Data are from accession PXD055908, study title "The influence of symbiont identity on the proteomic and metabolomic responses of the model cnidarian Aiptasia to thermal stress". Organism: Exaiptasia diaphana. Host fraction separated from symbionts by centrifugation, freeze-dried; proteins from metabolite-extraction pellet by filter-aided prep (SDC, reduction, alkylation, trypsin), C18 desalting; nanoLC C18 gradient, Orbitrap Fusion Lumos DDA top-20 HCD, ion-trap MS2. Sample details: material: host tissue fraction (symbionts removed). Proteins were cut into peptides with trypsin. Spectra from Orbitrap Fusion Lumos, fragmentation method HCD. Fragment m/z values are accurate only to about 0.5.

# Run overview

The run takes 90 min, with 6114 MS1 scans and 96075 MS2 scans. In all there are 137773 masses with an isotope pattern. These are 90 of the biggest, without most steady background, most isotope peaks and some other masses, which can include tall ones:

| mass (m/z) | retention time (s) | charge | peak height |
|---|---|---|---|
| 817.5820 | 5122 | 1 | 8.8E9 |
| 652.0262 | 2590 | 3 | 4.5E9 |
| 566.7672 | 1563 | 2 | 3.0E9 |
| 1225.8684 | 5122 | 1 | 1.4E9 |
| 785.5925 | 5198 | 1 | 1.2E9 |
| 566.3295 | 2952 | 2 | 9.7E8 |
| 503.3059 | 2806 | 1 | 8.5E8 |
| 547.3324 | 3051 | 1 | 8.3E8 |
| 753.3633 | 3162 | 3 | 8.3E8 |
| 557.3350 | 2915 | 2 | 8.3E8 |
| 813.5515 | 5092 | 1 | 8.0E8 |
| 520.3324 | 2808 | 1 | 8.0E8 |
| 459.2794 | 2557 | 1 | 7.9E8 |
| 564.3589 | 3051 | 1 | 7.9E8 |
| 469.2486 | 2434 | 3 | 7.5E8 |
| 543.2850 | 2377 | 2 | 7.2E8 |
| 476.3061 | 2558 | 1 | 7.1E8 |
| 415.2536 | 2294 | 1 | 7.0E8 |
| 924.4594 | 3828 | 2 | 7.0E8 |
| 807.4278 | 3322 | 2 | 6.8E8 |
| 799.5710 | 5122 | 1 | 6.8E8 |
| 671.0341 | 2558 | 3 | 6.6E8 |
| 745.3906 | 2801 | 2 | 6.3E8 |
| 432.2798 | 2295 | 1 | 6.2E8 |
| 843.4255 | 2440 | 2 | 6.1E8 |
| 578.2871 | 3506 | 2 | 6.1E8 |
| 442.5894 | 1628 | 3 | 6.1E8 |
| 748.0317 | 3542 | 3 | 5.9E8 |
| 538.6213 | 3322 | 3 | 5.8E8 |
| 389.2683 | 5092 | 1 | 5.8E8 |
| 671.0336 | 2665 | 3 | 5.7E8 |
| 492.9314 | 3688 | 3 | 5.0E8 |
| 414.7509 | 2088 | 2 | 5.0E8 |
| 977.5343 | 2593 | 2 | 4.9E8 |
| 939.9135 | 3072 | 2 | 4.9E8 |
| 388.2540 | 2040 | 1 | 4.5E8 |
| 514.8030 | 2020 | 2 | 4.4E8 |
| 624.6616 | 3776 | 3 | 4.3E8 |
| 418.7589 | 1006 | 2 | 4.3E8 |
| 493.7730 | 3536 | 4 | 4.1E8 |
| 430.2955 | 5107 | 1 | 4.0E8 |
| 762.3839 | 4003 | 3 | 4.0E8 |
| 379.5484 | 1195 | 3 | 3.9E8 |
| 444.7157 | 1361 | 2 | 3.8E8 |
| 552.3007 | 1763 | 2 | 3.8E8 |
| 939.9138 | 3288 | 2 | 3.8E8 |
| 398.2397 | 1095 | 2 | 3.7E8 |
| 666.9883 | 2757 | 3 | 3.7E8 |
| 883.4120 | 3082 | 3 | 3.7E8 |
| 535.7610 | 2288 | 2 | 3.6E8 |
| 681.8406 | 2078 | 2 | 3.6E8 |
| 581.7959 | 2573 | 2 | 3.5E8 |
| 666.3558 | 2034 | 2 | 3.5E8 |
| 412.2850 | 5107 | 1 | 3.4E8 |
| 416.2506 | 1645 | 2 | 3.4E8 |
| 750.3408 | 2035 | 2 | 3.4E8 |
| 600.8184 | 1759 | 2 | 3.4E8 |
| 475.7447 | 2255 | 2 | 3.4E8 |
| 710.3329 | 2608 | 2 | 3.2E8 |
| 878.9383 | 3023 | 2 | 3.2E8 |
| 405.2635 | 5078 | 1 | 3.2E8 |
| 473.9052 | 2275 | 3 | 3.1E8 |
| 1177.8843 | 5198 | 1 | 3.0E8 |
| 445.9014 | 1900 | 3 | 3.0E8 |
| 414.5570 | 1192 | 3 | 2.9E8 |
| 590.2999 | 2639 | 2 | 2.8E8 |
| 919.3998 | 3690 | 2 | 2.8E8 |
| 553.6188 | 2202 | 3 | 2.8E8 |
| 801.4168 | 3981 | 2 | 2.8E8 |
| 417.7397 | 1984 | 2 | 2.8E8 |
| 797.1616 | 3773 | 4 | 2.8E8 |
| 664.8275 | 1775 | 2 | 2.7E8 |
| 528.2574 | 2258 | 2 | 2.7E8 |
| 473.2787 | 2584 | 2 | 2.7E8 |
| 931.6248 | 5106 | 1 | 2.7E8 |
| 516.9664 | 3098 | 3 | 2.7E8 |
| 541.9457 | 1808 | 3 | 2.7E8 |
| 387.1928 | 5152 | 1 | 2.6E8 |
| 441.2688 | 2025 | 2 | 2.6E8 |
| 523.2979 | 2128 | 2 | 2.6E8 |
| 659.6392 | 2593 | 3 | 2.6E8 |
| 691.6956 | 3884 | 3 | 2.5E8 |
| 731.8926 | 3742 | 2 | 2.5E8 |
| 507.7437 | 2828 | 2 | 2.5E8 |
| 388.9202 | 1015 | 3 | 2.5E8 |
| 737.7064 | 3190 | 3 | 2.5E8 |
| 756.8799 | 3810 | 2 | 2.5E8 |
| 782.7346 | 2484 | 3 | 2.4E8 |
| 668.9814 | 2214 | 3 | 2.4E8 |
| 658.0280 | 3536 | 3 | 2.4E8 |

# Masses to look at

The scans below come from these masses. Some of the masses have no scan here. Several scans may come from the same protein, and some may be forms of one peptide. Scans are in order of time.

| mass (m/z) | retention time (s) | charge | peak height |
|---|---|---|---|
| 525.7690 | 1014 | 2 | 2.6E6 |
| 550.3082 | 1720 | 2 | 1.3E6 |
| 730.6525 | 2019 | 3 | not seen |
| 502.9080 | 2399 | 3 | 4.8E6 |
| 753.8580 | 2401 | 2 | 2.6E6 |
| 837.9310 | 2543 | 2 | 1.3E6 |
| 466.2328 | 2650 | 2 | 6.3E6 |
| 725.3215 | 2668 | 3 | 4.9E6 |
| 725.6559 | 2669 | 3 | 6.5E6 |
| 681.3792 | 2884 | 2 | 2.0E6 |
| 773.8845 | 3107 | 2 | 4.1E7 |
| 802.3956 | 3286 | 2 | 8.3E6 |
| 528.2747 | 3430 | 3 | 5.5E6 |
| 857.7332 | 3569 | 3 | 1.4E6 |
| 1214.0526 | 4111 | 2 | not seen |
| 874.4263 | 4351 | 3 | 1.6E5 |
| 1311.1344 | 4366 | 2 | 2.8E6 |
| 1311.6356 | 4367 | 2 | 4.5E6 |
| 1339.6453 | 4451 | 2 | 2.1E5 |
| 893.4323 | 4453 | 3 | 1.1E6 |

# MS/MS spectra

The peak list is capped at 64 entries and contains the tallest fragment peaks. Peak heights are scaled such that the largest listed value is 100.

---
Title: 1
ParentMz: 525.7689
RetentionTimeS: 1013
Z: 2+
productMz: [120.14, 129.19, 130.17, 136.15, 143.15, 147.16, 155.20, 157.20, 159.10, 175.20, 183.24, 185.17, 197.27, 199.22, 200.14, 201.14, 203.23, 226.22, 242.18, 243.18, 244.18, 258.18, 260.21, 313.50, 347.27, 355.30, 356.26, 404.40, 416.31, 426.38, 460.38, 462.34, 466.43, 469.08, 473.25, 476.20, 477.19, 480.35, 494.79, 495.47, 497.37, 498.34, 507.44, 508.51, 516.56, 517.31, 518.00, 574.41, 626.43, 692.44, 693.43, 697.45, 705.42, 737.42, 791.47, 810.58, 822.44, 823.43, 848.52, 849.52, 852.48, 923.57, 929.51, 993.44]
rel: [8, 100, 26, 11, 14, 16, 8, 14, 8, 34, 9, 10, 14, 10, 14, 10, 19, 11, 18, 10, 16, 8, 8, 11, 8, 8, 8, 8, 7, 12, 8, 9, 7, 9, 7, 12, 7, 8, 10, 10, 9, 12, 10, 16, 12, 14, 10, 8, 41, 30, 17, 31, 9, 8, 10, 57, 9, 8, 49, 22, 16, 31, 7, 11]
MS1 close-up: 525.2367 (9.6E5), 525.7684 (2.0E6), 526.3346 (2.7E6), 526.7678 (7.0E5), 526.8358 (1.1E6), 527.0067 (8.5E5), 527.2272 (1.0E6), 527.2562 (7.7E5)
Peptide call: TTGVSEESLK
Confidence: 99%
Ion assignments:
129.19 y1-H2O
147.16 y1
175.20 a2
185.17 b2-H2O
203.23 b2
242.18 b3-H2O
260.21 b3 or y2
347.27 y3
466.43 y9-H2O++
476.20 y4
692.44 y6
693.43 y6 iso1
791.47 y7
848.52 y8
849.52 y8 iso1

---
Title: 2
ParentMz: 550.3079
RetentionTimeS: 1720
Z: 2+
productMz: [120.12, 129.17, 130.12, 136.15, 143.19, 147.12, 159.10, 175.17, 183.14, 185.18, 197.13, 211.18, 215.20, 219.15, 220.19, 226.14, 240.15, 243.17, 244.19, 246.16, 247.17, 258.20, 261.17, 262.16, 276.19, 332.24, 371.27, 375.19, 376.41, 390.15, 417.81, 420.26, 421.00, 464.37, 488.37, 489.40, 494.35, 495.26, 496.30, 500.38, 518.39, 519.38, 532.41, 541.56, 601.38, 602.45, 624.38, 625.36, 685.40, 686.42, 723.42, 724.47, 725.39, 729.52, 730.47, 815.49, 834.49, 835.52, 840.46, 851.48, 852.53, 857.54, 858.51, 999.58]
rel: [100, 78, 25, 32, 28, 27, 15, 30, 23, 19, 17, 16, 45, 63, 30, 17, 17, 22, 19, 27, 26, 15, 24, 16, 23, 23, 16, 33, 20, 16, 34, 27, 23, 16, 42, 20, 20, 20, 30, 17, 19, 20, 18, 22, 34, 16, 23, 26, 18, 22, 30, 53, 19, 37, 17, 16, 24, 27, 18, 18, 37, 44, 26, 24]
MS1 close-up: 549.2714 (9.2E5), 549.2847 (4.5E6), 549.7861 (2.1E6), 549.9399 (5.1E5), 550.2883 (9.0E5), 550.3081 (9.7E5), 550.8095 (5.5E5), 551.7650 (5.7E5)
Peptide call: LEQQILEAR
Confidence: 98%
Ion assignments:
175.17 y1
215.20 a2
243.17 b2
246.16 y2
371.27 b3
375.19 y3
488.37 y4
541.56 parent-H2O++
601.38 y5
602.45 y5 iso1
729.52 y6
730.47 y6 iso1
840.46 y7-NH3
857.54 y7
858.51 y7 iso1

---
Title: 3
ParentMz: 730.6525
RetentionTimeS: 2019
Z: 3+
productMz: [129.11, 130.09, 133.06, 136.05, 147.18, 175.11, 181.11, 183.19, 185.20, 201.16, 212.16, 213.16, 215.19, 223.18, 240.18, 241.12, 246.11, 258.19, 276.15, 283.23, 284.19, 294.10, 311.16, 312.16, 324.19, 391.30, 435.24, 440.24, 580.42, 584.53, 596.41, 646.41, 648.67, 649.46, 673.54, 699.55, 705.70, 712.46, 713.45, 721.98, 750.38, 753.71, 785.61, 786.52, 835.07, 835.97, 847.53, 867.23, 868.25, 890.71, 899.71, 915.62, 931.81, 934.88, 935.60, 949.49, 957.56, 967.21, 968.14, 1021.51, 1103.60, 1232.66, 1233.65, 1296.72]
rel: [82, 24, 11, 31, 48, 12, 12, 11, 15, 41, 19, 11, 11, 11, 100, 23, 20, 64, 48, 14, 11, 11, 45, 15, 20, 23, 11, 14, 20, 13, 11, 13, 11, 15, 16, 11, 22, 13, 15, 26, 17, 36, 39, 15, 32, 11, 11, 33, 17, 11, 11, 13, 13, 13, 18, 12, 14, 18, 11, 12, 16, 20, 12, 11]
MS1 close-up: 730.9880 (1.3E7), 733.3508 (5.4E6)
Peptide call: EQAEYC[Carbamidomethyl]IENM[Oxidation]RPYVDEK
Confidence: 99%
Ion assignments:
129.11 y1-H2O
136.05 imm. Y
147.18 y1
240.18 b2-H2O
258.19 b2
276.15 y2
311.16 b3-H2O or b5++
391.30 y3
440.24 b4-H2O
584.53 y9++
705.70 y11++
750.38 y6
785.61 y12++
867.23 y13++
931.81 y14++
967.21 y15++
1296.72 y10

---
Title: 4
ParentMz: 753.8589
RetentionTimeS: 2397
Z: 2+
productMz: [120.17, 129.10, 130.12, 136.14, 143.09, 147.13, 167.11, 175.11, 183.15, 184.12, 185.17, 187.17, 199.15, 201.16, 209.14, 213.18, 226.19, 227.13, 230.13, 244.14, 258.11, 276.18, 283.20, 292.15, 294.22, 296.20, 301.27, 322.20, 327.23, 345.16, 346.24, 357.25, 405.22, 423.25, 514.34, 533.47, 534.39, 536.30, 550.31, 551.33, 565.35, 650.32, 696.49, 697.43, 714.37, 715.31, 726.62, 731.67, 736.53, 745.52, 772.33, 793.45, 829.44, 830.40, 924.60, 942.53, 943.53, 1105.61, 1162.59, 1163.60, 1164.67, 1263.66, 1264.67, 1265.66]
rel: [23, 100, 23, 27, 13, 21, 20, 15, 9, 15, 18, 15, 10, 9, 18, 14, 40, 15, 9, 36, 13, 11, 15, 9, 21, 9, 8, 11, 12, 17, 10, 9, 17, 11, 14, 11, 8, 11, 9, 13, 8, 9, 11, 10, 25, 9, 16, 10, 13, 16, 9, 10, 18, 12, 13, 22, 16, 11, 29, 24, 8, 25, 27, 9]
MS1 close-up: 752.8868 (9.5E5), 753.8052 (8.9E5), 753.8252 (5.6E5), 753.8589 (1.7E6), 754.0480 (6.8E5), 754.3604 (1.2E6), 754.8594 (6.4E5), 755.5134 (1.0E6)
Peptide call: DKTGYLDYQEFK
Confidence: 99%
Ion assignments:
120.17 imm. F
129.10 y1-H2O
136.14 imm. Y
147.13 y1
226.19 b2-H2O
244.14 b2
276.18 y2-H2O
294.22 y2
327.23 b3-H2O
345.16 b3
405.22 y3-H2O
423.25 y3
551.33 y4
565.35 b5
714.37 y5
715.31 y5 iso1
793.45 b7
829.44 y6
830.40 y6 iso1
942.53 y7
943.53 y7 iso1
1105.61 y8
1162.59 y9
1163.60 y9 iso1
1263.66 y10

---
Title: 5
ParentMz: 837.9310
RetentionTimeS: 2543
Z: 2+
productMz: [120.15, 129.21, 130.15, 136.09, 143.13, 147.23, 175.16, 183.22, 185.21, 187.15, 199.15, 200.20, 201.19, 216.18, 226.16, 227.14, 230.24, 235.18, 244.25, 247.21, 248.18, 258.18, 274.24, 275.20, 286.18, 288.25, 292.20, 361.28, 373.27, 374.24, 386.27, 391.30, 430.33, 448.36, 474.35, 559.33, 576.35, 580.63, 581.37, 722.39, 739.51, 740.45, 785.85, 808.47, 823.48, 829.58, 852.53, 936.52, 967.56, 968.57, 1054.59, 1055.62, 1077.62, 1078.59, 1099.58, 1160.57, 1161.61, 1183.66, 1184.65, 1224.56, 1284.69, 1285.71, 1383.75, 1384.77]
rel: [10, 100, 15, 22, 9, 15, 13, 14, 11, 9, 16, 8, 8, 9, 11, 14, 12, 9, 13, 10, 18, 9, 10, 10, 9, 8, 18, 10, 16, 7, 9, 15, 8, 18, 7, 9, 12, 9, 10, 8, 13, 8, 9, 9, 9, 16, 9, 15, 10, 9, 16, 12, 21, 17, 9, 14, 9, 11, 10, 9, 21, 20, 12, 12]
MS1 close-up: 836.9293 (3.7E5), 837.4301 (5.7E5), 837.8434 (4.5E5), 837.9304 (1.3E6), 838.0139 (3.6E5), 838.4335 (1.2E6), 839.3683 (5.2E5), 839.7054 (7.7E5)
Peptide call: KYVTESDLYQSLTK
Confidence: 99%
Ion assignments:
129.21 y1-H2O
136.09 imm. Y
147.23 y1
230.24 y2-H2O
248.18 y2
274.24 b2-H2O
275.20 b2-NH3
292.20 b2
361.28 y3
373.27 b3-H2O
391.30 b3
430.33 y4-H2O
448.36 y4
474.35 b4-H2O
559.33 y5-NH3
576.35 y5
722.39 y6-NH3
739.51 y6
740.45 y6 iso1
823.48 b7
852.53 y7
936.52 b8
967.56 y8
1054.59 y9
1055.62 y9 iso1
1099.58 b9
1183.66 y10
1184.65 y10 iso1
1284.69 y11
1285.71 y11 iso1
1383.75 y12
1384.77 y12 iso1

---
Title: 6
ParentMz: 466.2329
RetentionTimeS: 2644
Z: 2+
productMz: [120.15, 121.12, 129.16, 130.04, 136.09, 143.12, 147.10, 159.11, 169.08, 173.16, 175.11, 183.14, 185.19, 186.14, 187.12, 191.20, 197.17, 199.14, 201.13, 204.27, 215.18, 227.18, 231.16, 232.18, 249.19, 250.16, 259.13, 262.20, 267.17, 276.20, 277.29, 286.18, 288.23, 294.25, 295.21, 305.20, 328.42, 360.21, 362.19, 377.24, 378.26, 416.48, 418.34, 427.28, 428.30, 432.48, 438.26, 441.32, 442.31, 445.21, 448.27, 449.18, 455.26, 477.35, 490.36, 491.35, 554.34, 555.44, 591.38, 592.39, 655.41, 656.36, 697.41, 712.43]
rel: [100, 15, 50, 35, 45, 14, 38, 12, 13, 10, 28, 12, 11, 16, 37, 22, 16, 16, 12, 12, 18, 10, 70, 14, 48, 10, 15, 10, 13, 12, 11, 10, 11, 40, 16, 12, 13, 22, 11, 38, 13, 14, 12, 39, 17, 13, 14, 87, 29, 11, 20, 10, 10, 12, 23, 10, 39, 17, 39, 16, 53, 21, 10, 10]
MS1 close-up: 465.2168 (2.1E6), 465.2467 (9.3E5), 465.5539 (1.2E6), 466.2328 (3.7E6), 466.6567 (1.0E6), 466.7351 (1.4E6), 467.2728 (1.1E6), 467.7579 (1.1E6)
Peptide call: EFTIM[Oxidation]FK
Confidence: 80%
Close rivals: anything else, probability 20%
Ion assignments:
120.15 imm. F
129.16 y1-H2O
147.10 y1
249.19 a2
259.13 b2-H2O
276.20 y2-H2O
294.25 y2
328.42 y5++
360.21 b3-H2O
378.26 b3
441.32 y3
442.31 y3 iso1
554.34 y4
555.44 y4 iso1
655.41 y5
656.36 y5 iso1

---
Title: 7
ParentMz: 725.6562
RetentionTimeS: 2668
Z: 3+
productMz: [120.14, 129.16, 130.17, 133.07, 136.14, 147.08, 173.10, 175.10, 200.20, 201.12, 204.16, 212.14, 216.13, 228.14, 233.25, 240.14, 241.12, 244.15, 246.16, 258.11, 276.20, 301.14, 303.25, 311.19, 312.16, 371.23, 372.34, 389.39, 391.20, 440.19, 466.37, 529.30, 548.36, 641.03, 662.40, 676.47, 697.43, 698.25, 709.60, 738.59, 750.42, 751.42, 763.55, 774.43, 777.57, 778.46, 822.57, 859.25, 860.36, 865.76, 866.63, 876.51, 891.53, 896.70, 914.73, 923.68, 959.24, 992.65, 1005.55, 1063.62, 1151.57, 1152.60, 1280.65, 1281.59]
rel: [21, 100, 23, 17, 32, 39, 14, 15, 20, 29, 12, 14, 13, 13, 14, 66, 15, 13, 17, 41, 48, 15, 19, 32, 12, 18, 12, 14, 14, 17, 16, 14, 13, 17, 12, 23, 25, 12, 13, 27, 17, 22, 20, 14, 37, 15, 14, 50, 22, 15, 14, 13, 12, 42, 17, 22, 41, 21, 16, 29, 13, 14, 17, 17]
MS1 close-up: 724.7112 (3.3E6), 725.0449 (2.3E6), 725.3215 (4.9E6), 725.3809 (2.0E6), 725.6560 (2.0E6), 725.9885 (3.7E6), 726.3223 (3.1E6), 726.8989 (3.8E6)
Peptide call: EQAEYC[Carbamidomethyl]IENMRPYVDEK as its M+1 isotope
Confidence: 99%
Ion assignments:
129.16 y1-H2O
136.14 imm. Y
147.08 y1
240.14 b2-H2O
258.11 b2
276.20 y2
301.14 a3
311.19 b3-H2O or b5++
391.20 y3
440.19 b4-H2O
641.03 y10++
697.43 y11++
750.42 y6
777.57 y12++
859.25 y13++
923.68 y14++
959.24 y15++
1151.57 y9
1280.65 y10
1281.59 y10 iso1

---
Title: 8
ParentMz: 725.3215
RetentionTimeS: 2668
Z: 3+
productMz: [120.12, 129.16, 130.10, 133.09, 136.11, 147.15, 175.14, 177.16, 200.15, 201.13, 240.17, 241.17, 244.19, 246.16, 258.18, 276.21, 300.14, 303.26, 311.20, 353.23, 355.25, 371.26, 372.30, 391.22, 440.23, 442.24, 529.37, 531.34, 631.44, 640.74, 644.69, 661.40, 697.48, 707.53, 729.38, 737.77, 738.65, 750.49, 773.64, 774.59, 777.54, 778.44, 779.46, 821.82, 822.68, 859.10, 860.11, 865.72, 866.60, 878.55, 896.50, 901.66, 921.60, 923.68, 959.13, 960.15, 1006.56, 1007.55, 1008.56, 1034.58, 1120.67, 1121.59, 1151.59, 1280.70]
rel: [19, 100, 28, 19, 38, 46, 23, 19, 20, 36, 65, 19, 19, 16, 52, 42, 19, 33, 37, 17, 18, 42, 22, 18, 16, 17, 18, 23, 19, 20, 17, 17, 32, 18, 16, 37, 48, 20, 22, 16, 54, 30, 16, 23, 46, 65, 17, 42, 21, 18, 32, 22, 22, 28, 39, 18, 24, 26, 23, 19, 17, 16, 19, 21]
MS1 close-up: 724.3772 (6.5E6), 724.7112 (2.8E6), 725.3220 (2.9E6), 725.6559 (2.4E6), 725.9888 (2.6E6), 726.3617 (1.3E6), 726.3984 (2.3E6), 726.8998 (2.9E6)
Relative to scan 3, this peptide measures about 15.99 Da lighter. Recurring here: scan 3's b2, y1, y2, y3 and y6. Moved by the same mass, divided by the ion's charge: that scan's y10 to 1280.70, y11++ to 697.48, y12++ to 777.54, y13++ to 859.10, y14++ to 923.68.
Peptide call: EQAEYC[Carbamidomethyl]IENMRPYVDEK
Confidence: 99%
Ion assignments:
129.16 y1-H2O
136.11 imm. Y
147.15 y1
240.17 b2-H2O
258.18 b2
276.21 y2
311.20 b3-H2O or b5++
391.22 y3
440.23 b4-H2O
640.74 y10++
697.48 y11++
750.49 y6
777.54 y12++
859.10 y13++
923.68 y14++
959.13 y15++
1151.59 y9
1280.70 y10

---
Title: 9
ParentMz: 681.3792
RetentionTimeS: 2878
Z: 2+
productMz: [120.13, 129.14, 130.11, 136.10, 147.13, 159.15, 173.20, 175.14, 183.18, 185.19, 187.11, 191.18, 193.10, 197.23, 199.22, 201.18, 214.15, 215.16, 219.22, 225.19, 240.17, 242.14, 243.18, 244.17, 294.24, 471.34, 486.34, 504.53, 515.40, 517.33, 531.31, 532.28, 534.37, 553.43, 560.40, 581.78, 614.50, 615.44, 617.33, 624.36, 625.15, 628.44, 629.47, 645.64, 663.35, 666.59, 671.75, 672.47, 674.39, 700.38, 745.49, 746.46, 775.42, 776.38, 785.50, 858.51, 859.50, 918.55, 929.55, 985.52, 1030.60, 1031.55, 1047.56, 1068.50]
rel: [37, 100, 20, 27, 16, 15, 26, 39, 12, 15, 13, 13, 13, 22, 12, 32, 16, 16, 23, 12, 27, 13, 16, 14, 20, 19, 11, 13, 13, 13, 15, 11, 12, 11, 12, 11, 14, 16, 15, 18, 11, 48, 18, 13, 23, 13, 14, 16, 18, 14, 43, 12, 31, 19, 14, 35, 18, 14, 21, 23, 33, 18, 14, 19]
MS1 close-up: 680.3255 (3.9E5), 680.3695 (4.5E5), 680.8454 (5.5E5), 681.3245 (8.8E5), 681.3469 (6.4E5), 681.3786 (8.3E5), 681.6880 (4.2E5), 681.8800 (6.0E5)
Peptide call: AFITALANGNTIR
Confidence: 99%
Ion assignments:
120.13 imm. F
175.14 y1
191.18 a2
201.18 b2-H2O
219.22 b2
486.34 b5-H2O or y4-NH3
560.40 y5
617.33 b6
672.47 parent-H2O++
674.39 y6
745.49 y7
746.46 y7 iso1
785.50 b8-NH3
858.51 y8
929.55 y9
1030.60 y10
1031.55 y10 iso1

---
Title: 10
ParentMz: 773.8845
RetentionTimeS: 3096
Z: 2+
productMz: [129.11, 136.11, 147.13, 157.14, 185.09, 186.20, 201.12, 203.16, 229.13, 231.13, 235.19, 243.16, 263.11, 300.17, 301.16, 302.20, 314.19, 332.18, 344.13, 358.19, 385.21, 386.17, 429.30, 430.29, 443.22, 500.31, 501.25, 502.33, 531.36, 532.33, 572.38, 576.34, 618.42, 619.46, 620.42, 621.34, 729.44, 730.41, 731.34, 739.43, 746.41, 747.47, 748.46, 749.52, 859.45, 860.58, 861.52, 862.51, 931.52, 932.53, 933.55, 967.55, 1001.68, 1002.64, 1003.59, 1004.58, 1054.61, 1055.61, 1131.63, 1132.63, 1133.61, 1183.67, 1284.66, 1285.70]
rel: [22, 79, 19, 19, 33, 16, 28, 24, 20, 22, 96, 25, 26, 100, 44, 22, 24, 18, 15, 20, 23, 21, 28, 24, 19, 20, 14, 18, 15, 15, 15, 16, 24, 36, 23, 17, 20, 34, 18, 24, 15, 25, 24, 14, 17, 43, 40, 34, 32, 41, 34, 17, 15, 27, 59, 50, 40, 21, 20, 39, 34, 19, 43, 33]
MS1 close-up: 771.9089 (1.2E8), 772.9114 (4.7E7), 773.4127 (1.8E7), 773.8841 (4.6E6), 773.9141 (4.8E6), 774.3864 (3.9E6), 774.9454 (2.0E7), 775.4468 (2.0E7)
Against scan 5, the neutral mass is about 128.09 Da lighter. Shared peaks include that scan's y1, y5, y6, y8, y9, y10 and y11. Moved by the same mass: scan 5's b3 to 263.11 (b2 here).
Peptide call: YVTESDLYQSLTK
Confidence: 99%
Ion assignments:
129.11 y1-H2O
147.13 y1
231.13 y2-NH3
235.19 a2
263.11 b2
576.34 y5
739.43 y6
967.55 y8
1054.61 y9
1055.61 y9 iso1
1183.67 y10
1284.66 y11
1285.70 y11 iso1

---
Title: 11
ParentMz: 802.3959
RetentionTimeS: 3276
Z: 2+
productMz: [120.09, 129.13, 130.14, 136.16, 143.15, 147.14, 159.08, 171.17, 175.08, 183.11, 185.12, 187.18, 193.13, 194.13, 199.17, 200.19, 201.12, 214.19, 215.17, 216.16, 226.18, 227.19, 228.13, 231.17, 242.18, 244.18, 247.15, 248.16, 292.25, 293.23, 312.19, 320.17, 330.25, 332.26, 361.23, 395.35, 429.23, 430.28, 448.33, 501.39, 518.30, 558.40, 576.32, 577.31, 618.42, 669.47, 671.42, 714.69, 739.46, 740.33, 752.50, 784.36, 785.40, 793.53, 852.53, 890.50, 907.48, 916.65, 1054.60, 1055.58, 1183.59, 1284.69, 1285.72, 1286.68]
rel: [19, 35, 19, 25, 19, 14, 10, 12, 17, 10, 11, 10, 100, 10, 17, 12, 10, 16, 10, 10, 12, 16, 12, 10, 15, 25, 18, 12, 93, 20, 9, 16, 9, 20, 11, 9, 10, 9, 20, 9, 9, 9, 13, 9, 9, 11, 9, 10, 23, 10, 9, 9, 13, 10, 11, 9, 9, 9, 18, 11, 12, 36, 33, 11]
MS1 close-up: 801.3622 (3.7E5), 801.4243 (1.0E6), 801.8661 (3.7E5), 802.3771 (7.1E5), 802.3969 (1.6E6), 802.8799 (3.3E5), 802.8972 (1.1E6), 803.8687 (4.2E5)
Compared with scan 10, the neutral mass is about 57.02 Da heavier. Shared peaks include scan 10's y1, y5, y6, y9, y10 and y11. Shifted by that mass: that scan's b2 to 320.17.
Peptide call: [Carbamidomethyl]-YVTESDLYQSLTK
Confidence: 70%
Close rivals: anything else, probability 30%
Ion assignments:
129.13 y1-H2O
136.16 imm. Y
147.14 y1
193.13 a1
231.17 y2-NH3
248.16 y2
292.25 a2
320.17 b2
361.23 y3
448.33 y4
558.40 y5-H2O
576.32 y5
739.46 y6
740.33 y6 iso1
752.50 b6
793.53 parent-H2O++
852.53 y7
1054.60 y9
1055.58 y9 iso1
1183.59 y10
1284.69 y11
1285.72 y11 iso1

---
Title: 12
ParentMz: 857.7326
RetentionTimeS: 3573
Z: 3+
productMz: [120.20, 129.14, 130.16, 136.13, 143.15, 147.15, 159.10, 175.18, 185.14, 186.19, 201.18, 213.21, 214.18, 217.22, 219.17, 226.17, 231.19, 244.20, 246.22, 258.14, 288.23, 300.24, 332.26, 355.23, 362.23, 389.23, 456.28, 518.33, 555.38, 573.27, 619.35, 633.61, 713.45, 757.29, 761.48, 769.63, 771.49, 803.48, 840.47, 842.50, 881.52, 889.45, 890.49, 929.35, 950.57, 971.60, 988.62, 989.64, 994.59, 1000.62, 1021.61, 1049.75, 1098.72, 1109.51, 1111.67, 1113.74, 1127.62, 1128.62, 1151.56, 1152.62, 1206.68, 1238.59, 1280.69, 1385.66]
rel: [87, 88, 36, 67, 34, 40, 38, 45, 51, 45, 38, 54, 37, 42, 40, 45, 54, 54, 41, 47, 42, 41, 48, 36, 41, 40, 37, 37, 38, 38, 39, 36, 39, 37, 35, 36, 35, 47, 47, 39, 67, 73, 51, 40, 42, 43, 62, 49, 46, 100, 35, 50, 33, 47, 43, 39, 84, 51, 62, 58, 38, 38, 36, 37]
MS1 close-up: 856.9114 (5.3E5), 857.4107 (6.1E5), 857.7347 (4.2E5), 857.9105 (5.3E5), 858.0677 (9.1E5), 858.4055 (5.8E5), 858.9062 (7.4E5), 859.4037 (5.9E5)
Peptide call: ETENVGSSQEVENAFM[Oxidation]ALTEGGKK
Confidence: 90%
Ion assignments:
120.20 imm. F
129.14 y1-H2O
147.15 y1
231.19 b2
332.26 y3
389.23 y4
518.33 y5
573.27 b5
619.35 y6
803.48 y8
950.57 y9
971.60 y18++
1049.75 y20++

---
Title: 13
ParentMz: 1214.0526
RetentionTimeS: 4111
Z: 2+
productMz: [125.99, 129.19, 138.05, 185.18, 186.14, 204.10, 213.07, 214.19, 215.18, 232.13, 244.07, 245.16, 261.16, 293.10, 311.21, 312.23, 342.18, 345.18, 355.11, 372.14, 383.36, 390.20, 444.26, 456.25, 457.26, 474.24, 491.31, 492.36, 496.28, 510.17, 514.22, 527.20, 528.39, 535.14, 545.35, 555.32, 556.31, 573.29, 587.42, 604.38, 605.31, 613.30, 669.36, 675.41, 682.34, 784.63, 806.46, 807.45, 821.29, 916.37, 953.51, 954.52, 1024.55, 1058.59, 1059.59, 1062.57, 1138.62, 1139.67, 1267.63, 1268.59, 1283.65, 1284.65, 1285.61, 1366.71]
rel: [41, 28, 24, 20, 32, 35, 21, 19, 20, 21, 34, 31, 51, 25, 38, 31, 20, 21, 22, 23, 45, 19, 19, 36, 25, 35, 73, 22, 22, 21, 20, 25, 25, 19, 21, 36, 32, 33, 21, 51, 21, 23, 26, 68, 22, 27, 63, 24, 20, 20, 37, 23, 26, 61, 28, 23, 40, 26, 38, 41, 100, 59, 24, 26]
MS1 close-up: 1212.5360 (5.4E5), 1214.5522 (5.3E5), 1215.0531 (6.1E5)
Peptide call: ETENVGSSQEVENAFMALTEGGK
Confidence: 99%
Ion assignments:
129.19 y1-H2O
186.14 y2-H2O
204.10 y2
213.07 b2-H2O
261.16 y3
342.18 b3-H2O
372.14 y4-H2O
390.20 y4
456.25 b4-H2O
474.24 b4
491.31 y5
492.36 y5 iso1
545.35 a5
555.32 b5-H2O
573.29 b5
587.42 y6-NH3
604.38 y6
605.31 y6 iso1
613.30 b6-NH3
675.41 y7
806.46 y8
807.45 y8 iso1
953.51 y9
954.52 y9 iso1
1024.55 y10
1138.62 y11
1139.67 y11 iso1
1267.63 y12
1366.71 y13

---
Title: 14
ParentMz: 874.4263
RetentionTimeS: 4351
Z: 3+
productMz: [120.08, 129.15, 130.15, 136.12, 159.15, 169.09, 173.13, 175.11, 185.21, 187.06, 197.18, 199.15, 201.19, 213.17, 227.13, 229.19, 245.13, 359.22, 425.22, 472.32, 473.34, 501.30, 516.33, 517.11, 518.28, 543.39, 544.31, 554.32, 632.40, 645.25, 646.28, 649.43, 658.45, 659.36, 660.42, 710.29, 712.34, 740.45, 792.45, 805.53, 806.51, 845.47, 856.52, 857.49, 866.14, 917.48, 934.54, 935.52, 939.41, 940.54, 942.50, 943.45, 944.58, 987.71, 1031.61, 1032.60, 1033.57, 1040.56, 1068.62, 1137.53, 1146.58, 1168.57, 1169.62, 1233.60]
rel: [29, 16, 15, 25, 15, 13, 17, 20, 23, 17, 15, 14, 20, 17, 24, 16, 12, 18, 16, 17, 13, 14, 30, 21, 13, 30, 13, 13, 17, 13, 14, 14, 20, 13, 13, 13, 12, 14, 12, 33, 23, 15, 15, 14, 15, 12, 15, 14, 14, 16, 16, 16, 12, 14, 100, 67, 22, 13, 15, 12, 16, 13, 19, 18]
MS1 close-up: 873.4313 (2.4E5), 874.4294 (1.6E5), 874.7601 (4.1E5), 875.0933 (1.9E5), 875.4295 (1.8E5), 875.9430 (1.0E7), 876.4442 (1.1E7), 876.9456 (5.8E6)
Peptide call: SLGYDLPVVEEGESDPEFDAIIAR
Confidence: 99%
Ion assignments:
120.08 imm. F
136.12 imm. Y
173.13 a2
175.11 y1
201.19 b2
229.19 y2-NH3
359.22 y3
472.32 y4
516.33 y9++
543.39 y5
544.31 y5 iso1
649.43 b6
658.45 y6
710.29 y13++
805.53 y7
845.47 b8
917.48 y8-NH3
934.54 y8
1031.61 y9
1032.60 y9 iso1
1146.58 y10
1233.60 y11

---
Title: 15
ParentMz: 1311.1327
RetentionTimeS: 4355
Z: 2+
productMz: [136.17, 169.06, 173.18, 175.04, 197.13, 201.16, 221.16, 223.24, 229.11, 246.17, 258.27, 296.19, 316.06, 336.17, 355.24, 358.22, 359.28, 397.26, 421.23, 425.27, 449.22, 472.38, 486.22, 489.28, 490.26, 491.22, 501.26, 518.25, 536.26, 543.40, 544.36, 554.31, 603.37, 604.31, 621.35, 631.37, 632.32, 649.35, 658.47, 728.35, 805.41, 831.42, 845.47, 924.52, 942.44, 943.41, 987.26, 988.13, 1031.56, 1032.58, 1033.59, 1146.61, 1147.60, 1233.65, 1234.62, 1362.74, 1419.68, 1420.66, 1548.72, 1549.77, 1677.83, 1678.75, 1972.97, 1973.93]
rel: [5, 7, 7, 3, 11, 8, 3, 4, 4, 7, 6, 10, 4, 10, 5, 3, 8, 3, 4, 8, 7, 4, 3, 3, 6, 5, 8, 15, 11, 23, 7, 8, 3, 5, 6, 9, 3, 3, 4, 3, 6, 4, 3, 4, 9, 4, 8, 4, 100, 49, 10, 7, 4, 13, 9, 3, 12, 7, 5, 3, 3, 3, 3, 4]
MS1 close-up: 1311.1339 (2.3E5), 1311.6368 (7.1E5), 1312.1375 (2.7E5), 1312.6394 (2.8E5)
The same neutral mass as scan 14, at another charge and at about the same time. Recurring here: scan 14's y3, y4, y5, y6, y7, y9, y10 and y11.
Peptide call: SLGYDLPVVEEGESDPEFDAIIAR
Confidence: 99%
Ion assignments:
136.17 imm. Y
173.18 a2
175.04 y1
201.16 b2
229.11 y2-NH3
246.17 y2
258.27 b3
359.28 y3
421.23 b4
472.38 y4
518.25 b5-H2O
536.26 b5
543.40 y5
544.36 y5 iso1
621.35 a6
631.37 b6-H2O
649.35 b6
658.47 y6
728.35 b7-H2O
805.41 y7
845.47 b8
1031.56 y9
1032.58 y9 iso1
1146.61 y10
1147.60 y10 iso1
1233.65 y11
1234.62 y11 iso1
1362.74 y12
1419.68 y13
1420.66 y13 iso1
1548.72 y14
1549.77 y14 iso1
1677.83 y15
1678.75 y15 iso1
1972.97 y18
1973.93 y18 iso1

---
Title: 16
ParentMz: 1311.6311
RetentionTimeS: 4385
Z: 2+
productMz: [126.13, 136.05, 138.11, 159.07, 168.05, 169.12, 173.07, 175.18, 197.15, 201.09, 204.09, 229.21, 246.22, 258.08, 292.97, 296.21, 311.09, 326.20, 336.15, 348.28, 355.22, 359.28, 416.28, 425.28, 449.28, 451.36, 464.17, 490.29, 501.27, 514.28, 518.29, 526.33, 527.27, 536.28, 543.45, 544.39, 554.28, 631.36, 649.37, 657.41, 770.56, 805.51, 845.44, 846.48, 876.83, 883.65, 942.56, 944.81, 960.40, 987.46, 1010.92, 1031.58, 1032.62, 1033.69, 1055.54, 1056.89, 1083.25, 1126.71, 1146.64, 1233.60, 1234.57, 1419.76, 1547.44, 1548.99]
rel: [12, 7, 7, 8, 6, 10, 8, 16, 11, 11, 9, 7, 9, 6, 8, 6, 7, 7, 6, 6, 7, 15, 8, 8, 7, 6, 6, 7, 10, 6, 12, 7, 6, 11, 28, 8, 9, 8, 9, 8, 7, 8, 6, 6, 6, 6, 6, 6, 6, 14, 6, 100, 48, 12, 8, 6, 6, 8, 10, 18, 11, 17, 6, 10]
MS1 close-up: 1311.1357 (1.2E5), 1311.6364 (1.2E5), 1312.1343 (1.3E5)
Peptide call: SLGYDLPVVEEGESDPEFDAIIAR as its M+1 isotope
Confidence: 99%
Ion assignments:
136.05 imm. Y
173.07 a2
175.18 y1
201.09 b2
229.21 y2-NH3
246.22 y2
258.08 b3
359.28 y3
518.29 b5-H2O
526.33 y5-NH3
536.28 b5
543.45 y5
544.39 y5 iso1
631.36 b6-H2O
649.37 b6
805.51 y7
845.44 b8
987.46 y18++
1031.58 y9
1032.62 y9 iso1
1055.54 b10-H2O
1146.64 y10
1233.60 y11
1234.57 y11 iso1
1419.76 y13

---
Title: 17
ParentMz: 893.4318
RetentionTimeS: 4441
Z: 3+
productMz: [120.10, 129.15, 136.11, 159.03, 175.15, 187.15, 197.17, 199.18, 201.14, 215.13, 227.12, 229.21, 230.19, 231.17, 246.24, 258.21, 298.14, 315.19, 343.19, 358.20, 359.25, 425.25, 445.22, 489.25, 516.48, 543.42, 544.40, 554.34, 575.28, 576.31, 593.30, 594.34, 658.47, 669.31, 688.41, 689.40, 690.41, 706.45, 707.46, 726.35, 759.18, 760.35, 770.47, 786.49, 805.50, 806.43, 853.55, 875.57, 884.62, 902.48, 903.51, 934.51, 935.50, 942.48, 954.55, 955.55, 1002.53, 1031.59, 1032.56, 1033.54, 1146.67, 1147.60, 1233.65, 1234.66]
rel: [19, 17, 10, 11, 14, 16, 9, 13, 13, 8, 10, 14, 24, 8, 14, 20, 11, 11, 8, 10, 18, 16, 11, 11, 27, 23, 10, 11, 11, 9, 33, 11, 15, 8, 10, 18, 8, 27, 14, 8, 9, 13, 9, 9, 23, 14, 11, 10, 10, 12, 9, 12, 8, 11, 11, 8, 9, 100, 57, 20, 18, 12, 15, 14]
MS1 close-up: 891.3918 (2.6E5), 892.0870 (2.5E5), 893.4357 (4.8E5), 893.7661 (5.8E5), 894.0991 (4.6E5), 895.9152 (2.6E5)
Against scan 14, this peptide measures about 57.02 Da heavier. The peaks in common include that scan's y5, y6, y7, y8, y9, y9++, y10 and y11. Shifted by that mass: that scan's b2 to 258.21, b6 to 706.45, b8 to 902.48.
Peptide call: [Carbamidomethyl]-SLGYDLPVVEEGESDPEFDAIIAR
Confidence: 50%
Close rivals: SLGYD[Carbamidomethyl]LPVVEEGESDPEFDAIIAR, probability 5%; anything else, probability 45%
The peaks do not settle the modification site.
Ion assignments (top candidate):
120.10 imm. F
136.11 imm. Y
175.15 y1
229.21 y2-NH3
230.19 a2
246.24 y2
258.21 b2
315.19 b3
359.25 y3
516.48 y9++
543.42 y5
544.40 y5 iso1
575.28 b5-H2O
593.30 b5
594.34 b5 iso1
658.47 y6
688.41 b6-H2O
706.45 b6
707.46 b6 iso1
805.50 y7
806.43 y7 iso1
902.48 b8
903.51 b8 iso1
934.51 y8
935.50 y8 iso1
1031.59 y9
1032.56 y9 iso1
1146.67 y10
1147.60 y10 iso1
1233.65 y11
1234.66 y11 iso1

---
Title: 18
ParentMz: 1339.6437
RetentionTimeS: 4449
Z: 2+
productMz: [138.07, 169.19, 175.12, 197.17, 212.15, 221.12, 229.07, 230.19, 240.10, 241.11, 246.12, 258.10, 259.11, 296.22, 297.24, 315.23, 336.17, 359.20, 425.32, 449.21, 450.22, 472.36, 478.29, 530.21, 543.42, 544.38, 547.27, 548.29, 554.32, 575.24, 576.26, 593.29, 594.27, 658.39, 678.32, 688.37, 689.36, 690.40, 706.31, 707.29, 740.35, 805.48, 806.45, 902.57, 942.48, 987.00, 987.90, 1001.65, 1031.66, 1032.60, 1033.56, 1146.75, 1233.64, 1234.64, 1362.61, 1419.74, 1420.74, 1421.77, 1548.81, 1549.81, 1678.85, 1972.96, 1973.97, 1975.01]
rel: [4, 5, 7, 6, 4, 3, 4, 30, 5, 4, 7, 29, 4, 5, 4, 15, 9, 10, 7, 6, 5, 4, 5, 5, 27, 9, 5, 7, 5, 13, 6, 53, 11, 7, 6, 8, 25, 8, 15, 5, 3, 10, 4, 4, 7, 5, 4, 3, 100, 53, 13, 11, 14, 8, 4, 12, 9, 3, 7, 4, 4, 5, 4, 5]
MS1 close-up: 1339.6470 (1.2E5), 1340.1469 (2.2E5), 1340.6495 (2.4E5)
Relative to scan 14, this peptide measures about 57.02 Da heavier. The peaks in common include scan 14's y3, y4, y5, y6, y7, y9, y10 and y11. Moved by the same mass: that scan's b2 to 258.10, b6 to 706.31, b8 to 902.57.
Peptide call: [Carbamidomethyl]-SLGYDLPVVEEGESDPEFDAIIAR
Confidence: 70%
Close rivals: anything else, probability 30%
Ion assignments:
175.12 y1
229.07 y2-NH3
230.19 a2
240.10 b2-H2O
246.12 y2
258.10 b2
315.23 b3
359.20 y3
472.36 y4
478.29 b4
543.42 y5
544.38 y5 iso1
575.24 b5-H2O
593.29 b5
594.27 b5 iso1
658.39 y6
678.32 a6
688.37 b6-H2O
689.36 b6-NH3
690.40 b6-NH3 iso1
706.31 b6
707.29 b6 iso1
805.48 y7
806.45 y7 iso1
902.57 b8
987.00 y18++
1001.65 b9
1031.66 y9
1032.60 y9 iso1
1146.75 y10
1233.64 y11
1234.64 y11 iso1
1362.61 y12
1419.74 y13
1420.74 y13 iso1
1548.81 y14
1549.81 y14 iso1
1972.96 y18
1973.97 y18 iso1

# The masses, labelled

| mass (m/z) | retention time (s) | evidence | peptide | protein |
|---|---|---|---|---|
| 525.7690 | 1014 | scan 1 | TTGVSEESLK | Spectrin alpha chain (A0A913XIN2) |
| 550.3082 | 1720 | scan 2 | LEQQILEAR | Transducin beta-like protein 2 (A0A913WVC4) |
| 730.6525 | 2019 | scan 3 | EQAEYC[Carbamidomethyl]IENM[Oxidation]RPYVDEK | Spectrin alpha chain (A0A913XIN2) |
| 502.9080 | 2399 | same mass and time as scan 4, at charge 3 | DKTGYLDYQEFK | Spectrin alpha chain (A0A913XIN2) |
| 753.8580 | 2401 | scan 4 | DKTGYLDYQEFK | Spectrin alpha chain (A0A913XIN2) |
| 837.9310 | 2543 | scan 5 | KYVTESDLYQSLTK | Spectrin alpha chain (A0A913XIN2) |
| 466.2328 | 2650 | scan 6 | EFTIM[Oxidation]FK (uncertain) | Spectrin alpha chain (A0A913XIN2), if the peptide is right |
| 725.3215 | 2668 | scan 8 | EQAEYC[Carbamidomethyl]IENMRPYVDEK | Spectrin alpha chain (A0A913XIN2) |
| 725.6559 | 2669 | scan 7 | EQAEYC[Carbamidomethyl]IENMRPYVDEK as its M+1 isotope | Spectrin alpha chain (A0A913XIN2) |
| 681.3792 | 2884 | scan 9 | AFITALANGNTIR | Transducin beta-like protein 2 (A0A913WVC4) |
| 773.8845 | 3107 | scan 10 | YVTESDLYQSLTK | Spectrin alpha chain (A0A913XIN2) |
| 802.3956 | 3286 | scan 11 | [Carbamidomethyl]-YVTESDLYQSLTK (uncertain) | Spectrin alpha chain (A0A913XIN2), if the peptide is right |
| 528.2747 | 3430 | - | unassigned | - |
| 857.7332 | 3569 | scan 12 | ETENVGSSQEVENAFM[Oxidation]ALTEGGKK | Spectrin alpha chain (A0A913XIN2) |
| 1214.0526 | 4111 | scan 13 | ETENVGSSQEVENAFMALTEGGK | Spectrin alpha chain (A0A913XIN2) |
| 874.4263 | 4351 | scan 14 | SLGYDLPVVEEGESDPEFDAIIAR | Spectrin alpha chain (A0A913XIN2) |
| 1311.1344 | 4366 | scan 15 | SLGYDLPVVEEGESDPEFDAIIAR | Spectrin alpha chain (A0A913XIN2) |
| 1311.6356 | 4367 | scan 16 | SLGYDLPVVEEGESDPEFDAIIAR as its M+1 isotope | Spectrin alpha chain (A0A913XIN2) |
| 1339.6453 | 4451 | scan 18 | [Carbamidomethyl]-SLGYDLPVVEEGESDPEFDAIIAR (uncertain) | Spectrin alpha chain (A0A913XIN2), if the peptide is right |
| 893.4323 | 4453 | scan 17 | [Carbamidomethyl]-SLGYDLPVVEEGESDPEFDAIIAR (uncertain) | Spectrin alpha chain (A0A913XIN2), if the peptide is right |

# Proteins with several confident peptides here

- Scans 1, 3, 4, 5, 7, 8, 10, 12, 13, 14, 15 and 16: 8 peptides of Spectrin alpha chain (A0A913XIN2). These scans cover residues 2257-2266, 2278-2289, 2294-2317 and 2339-2393 of its 2413 residues. Scans 6, 11, 17 and 18 may belong here too.
- Scans 2 and 9: 2 peptides of Transducin beta-like protein 2 (A0A913WVC4). These scans cover residues 165-177 and 446-454 of its 462 residues.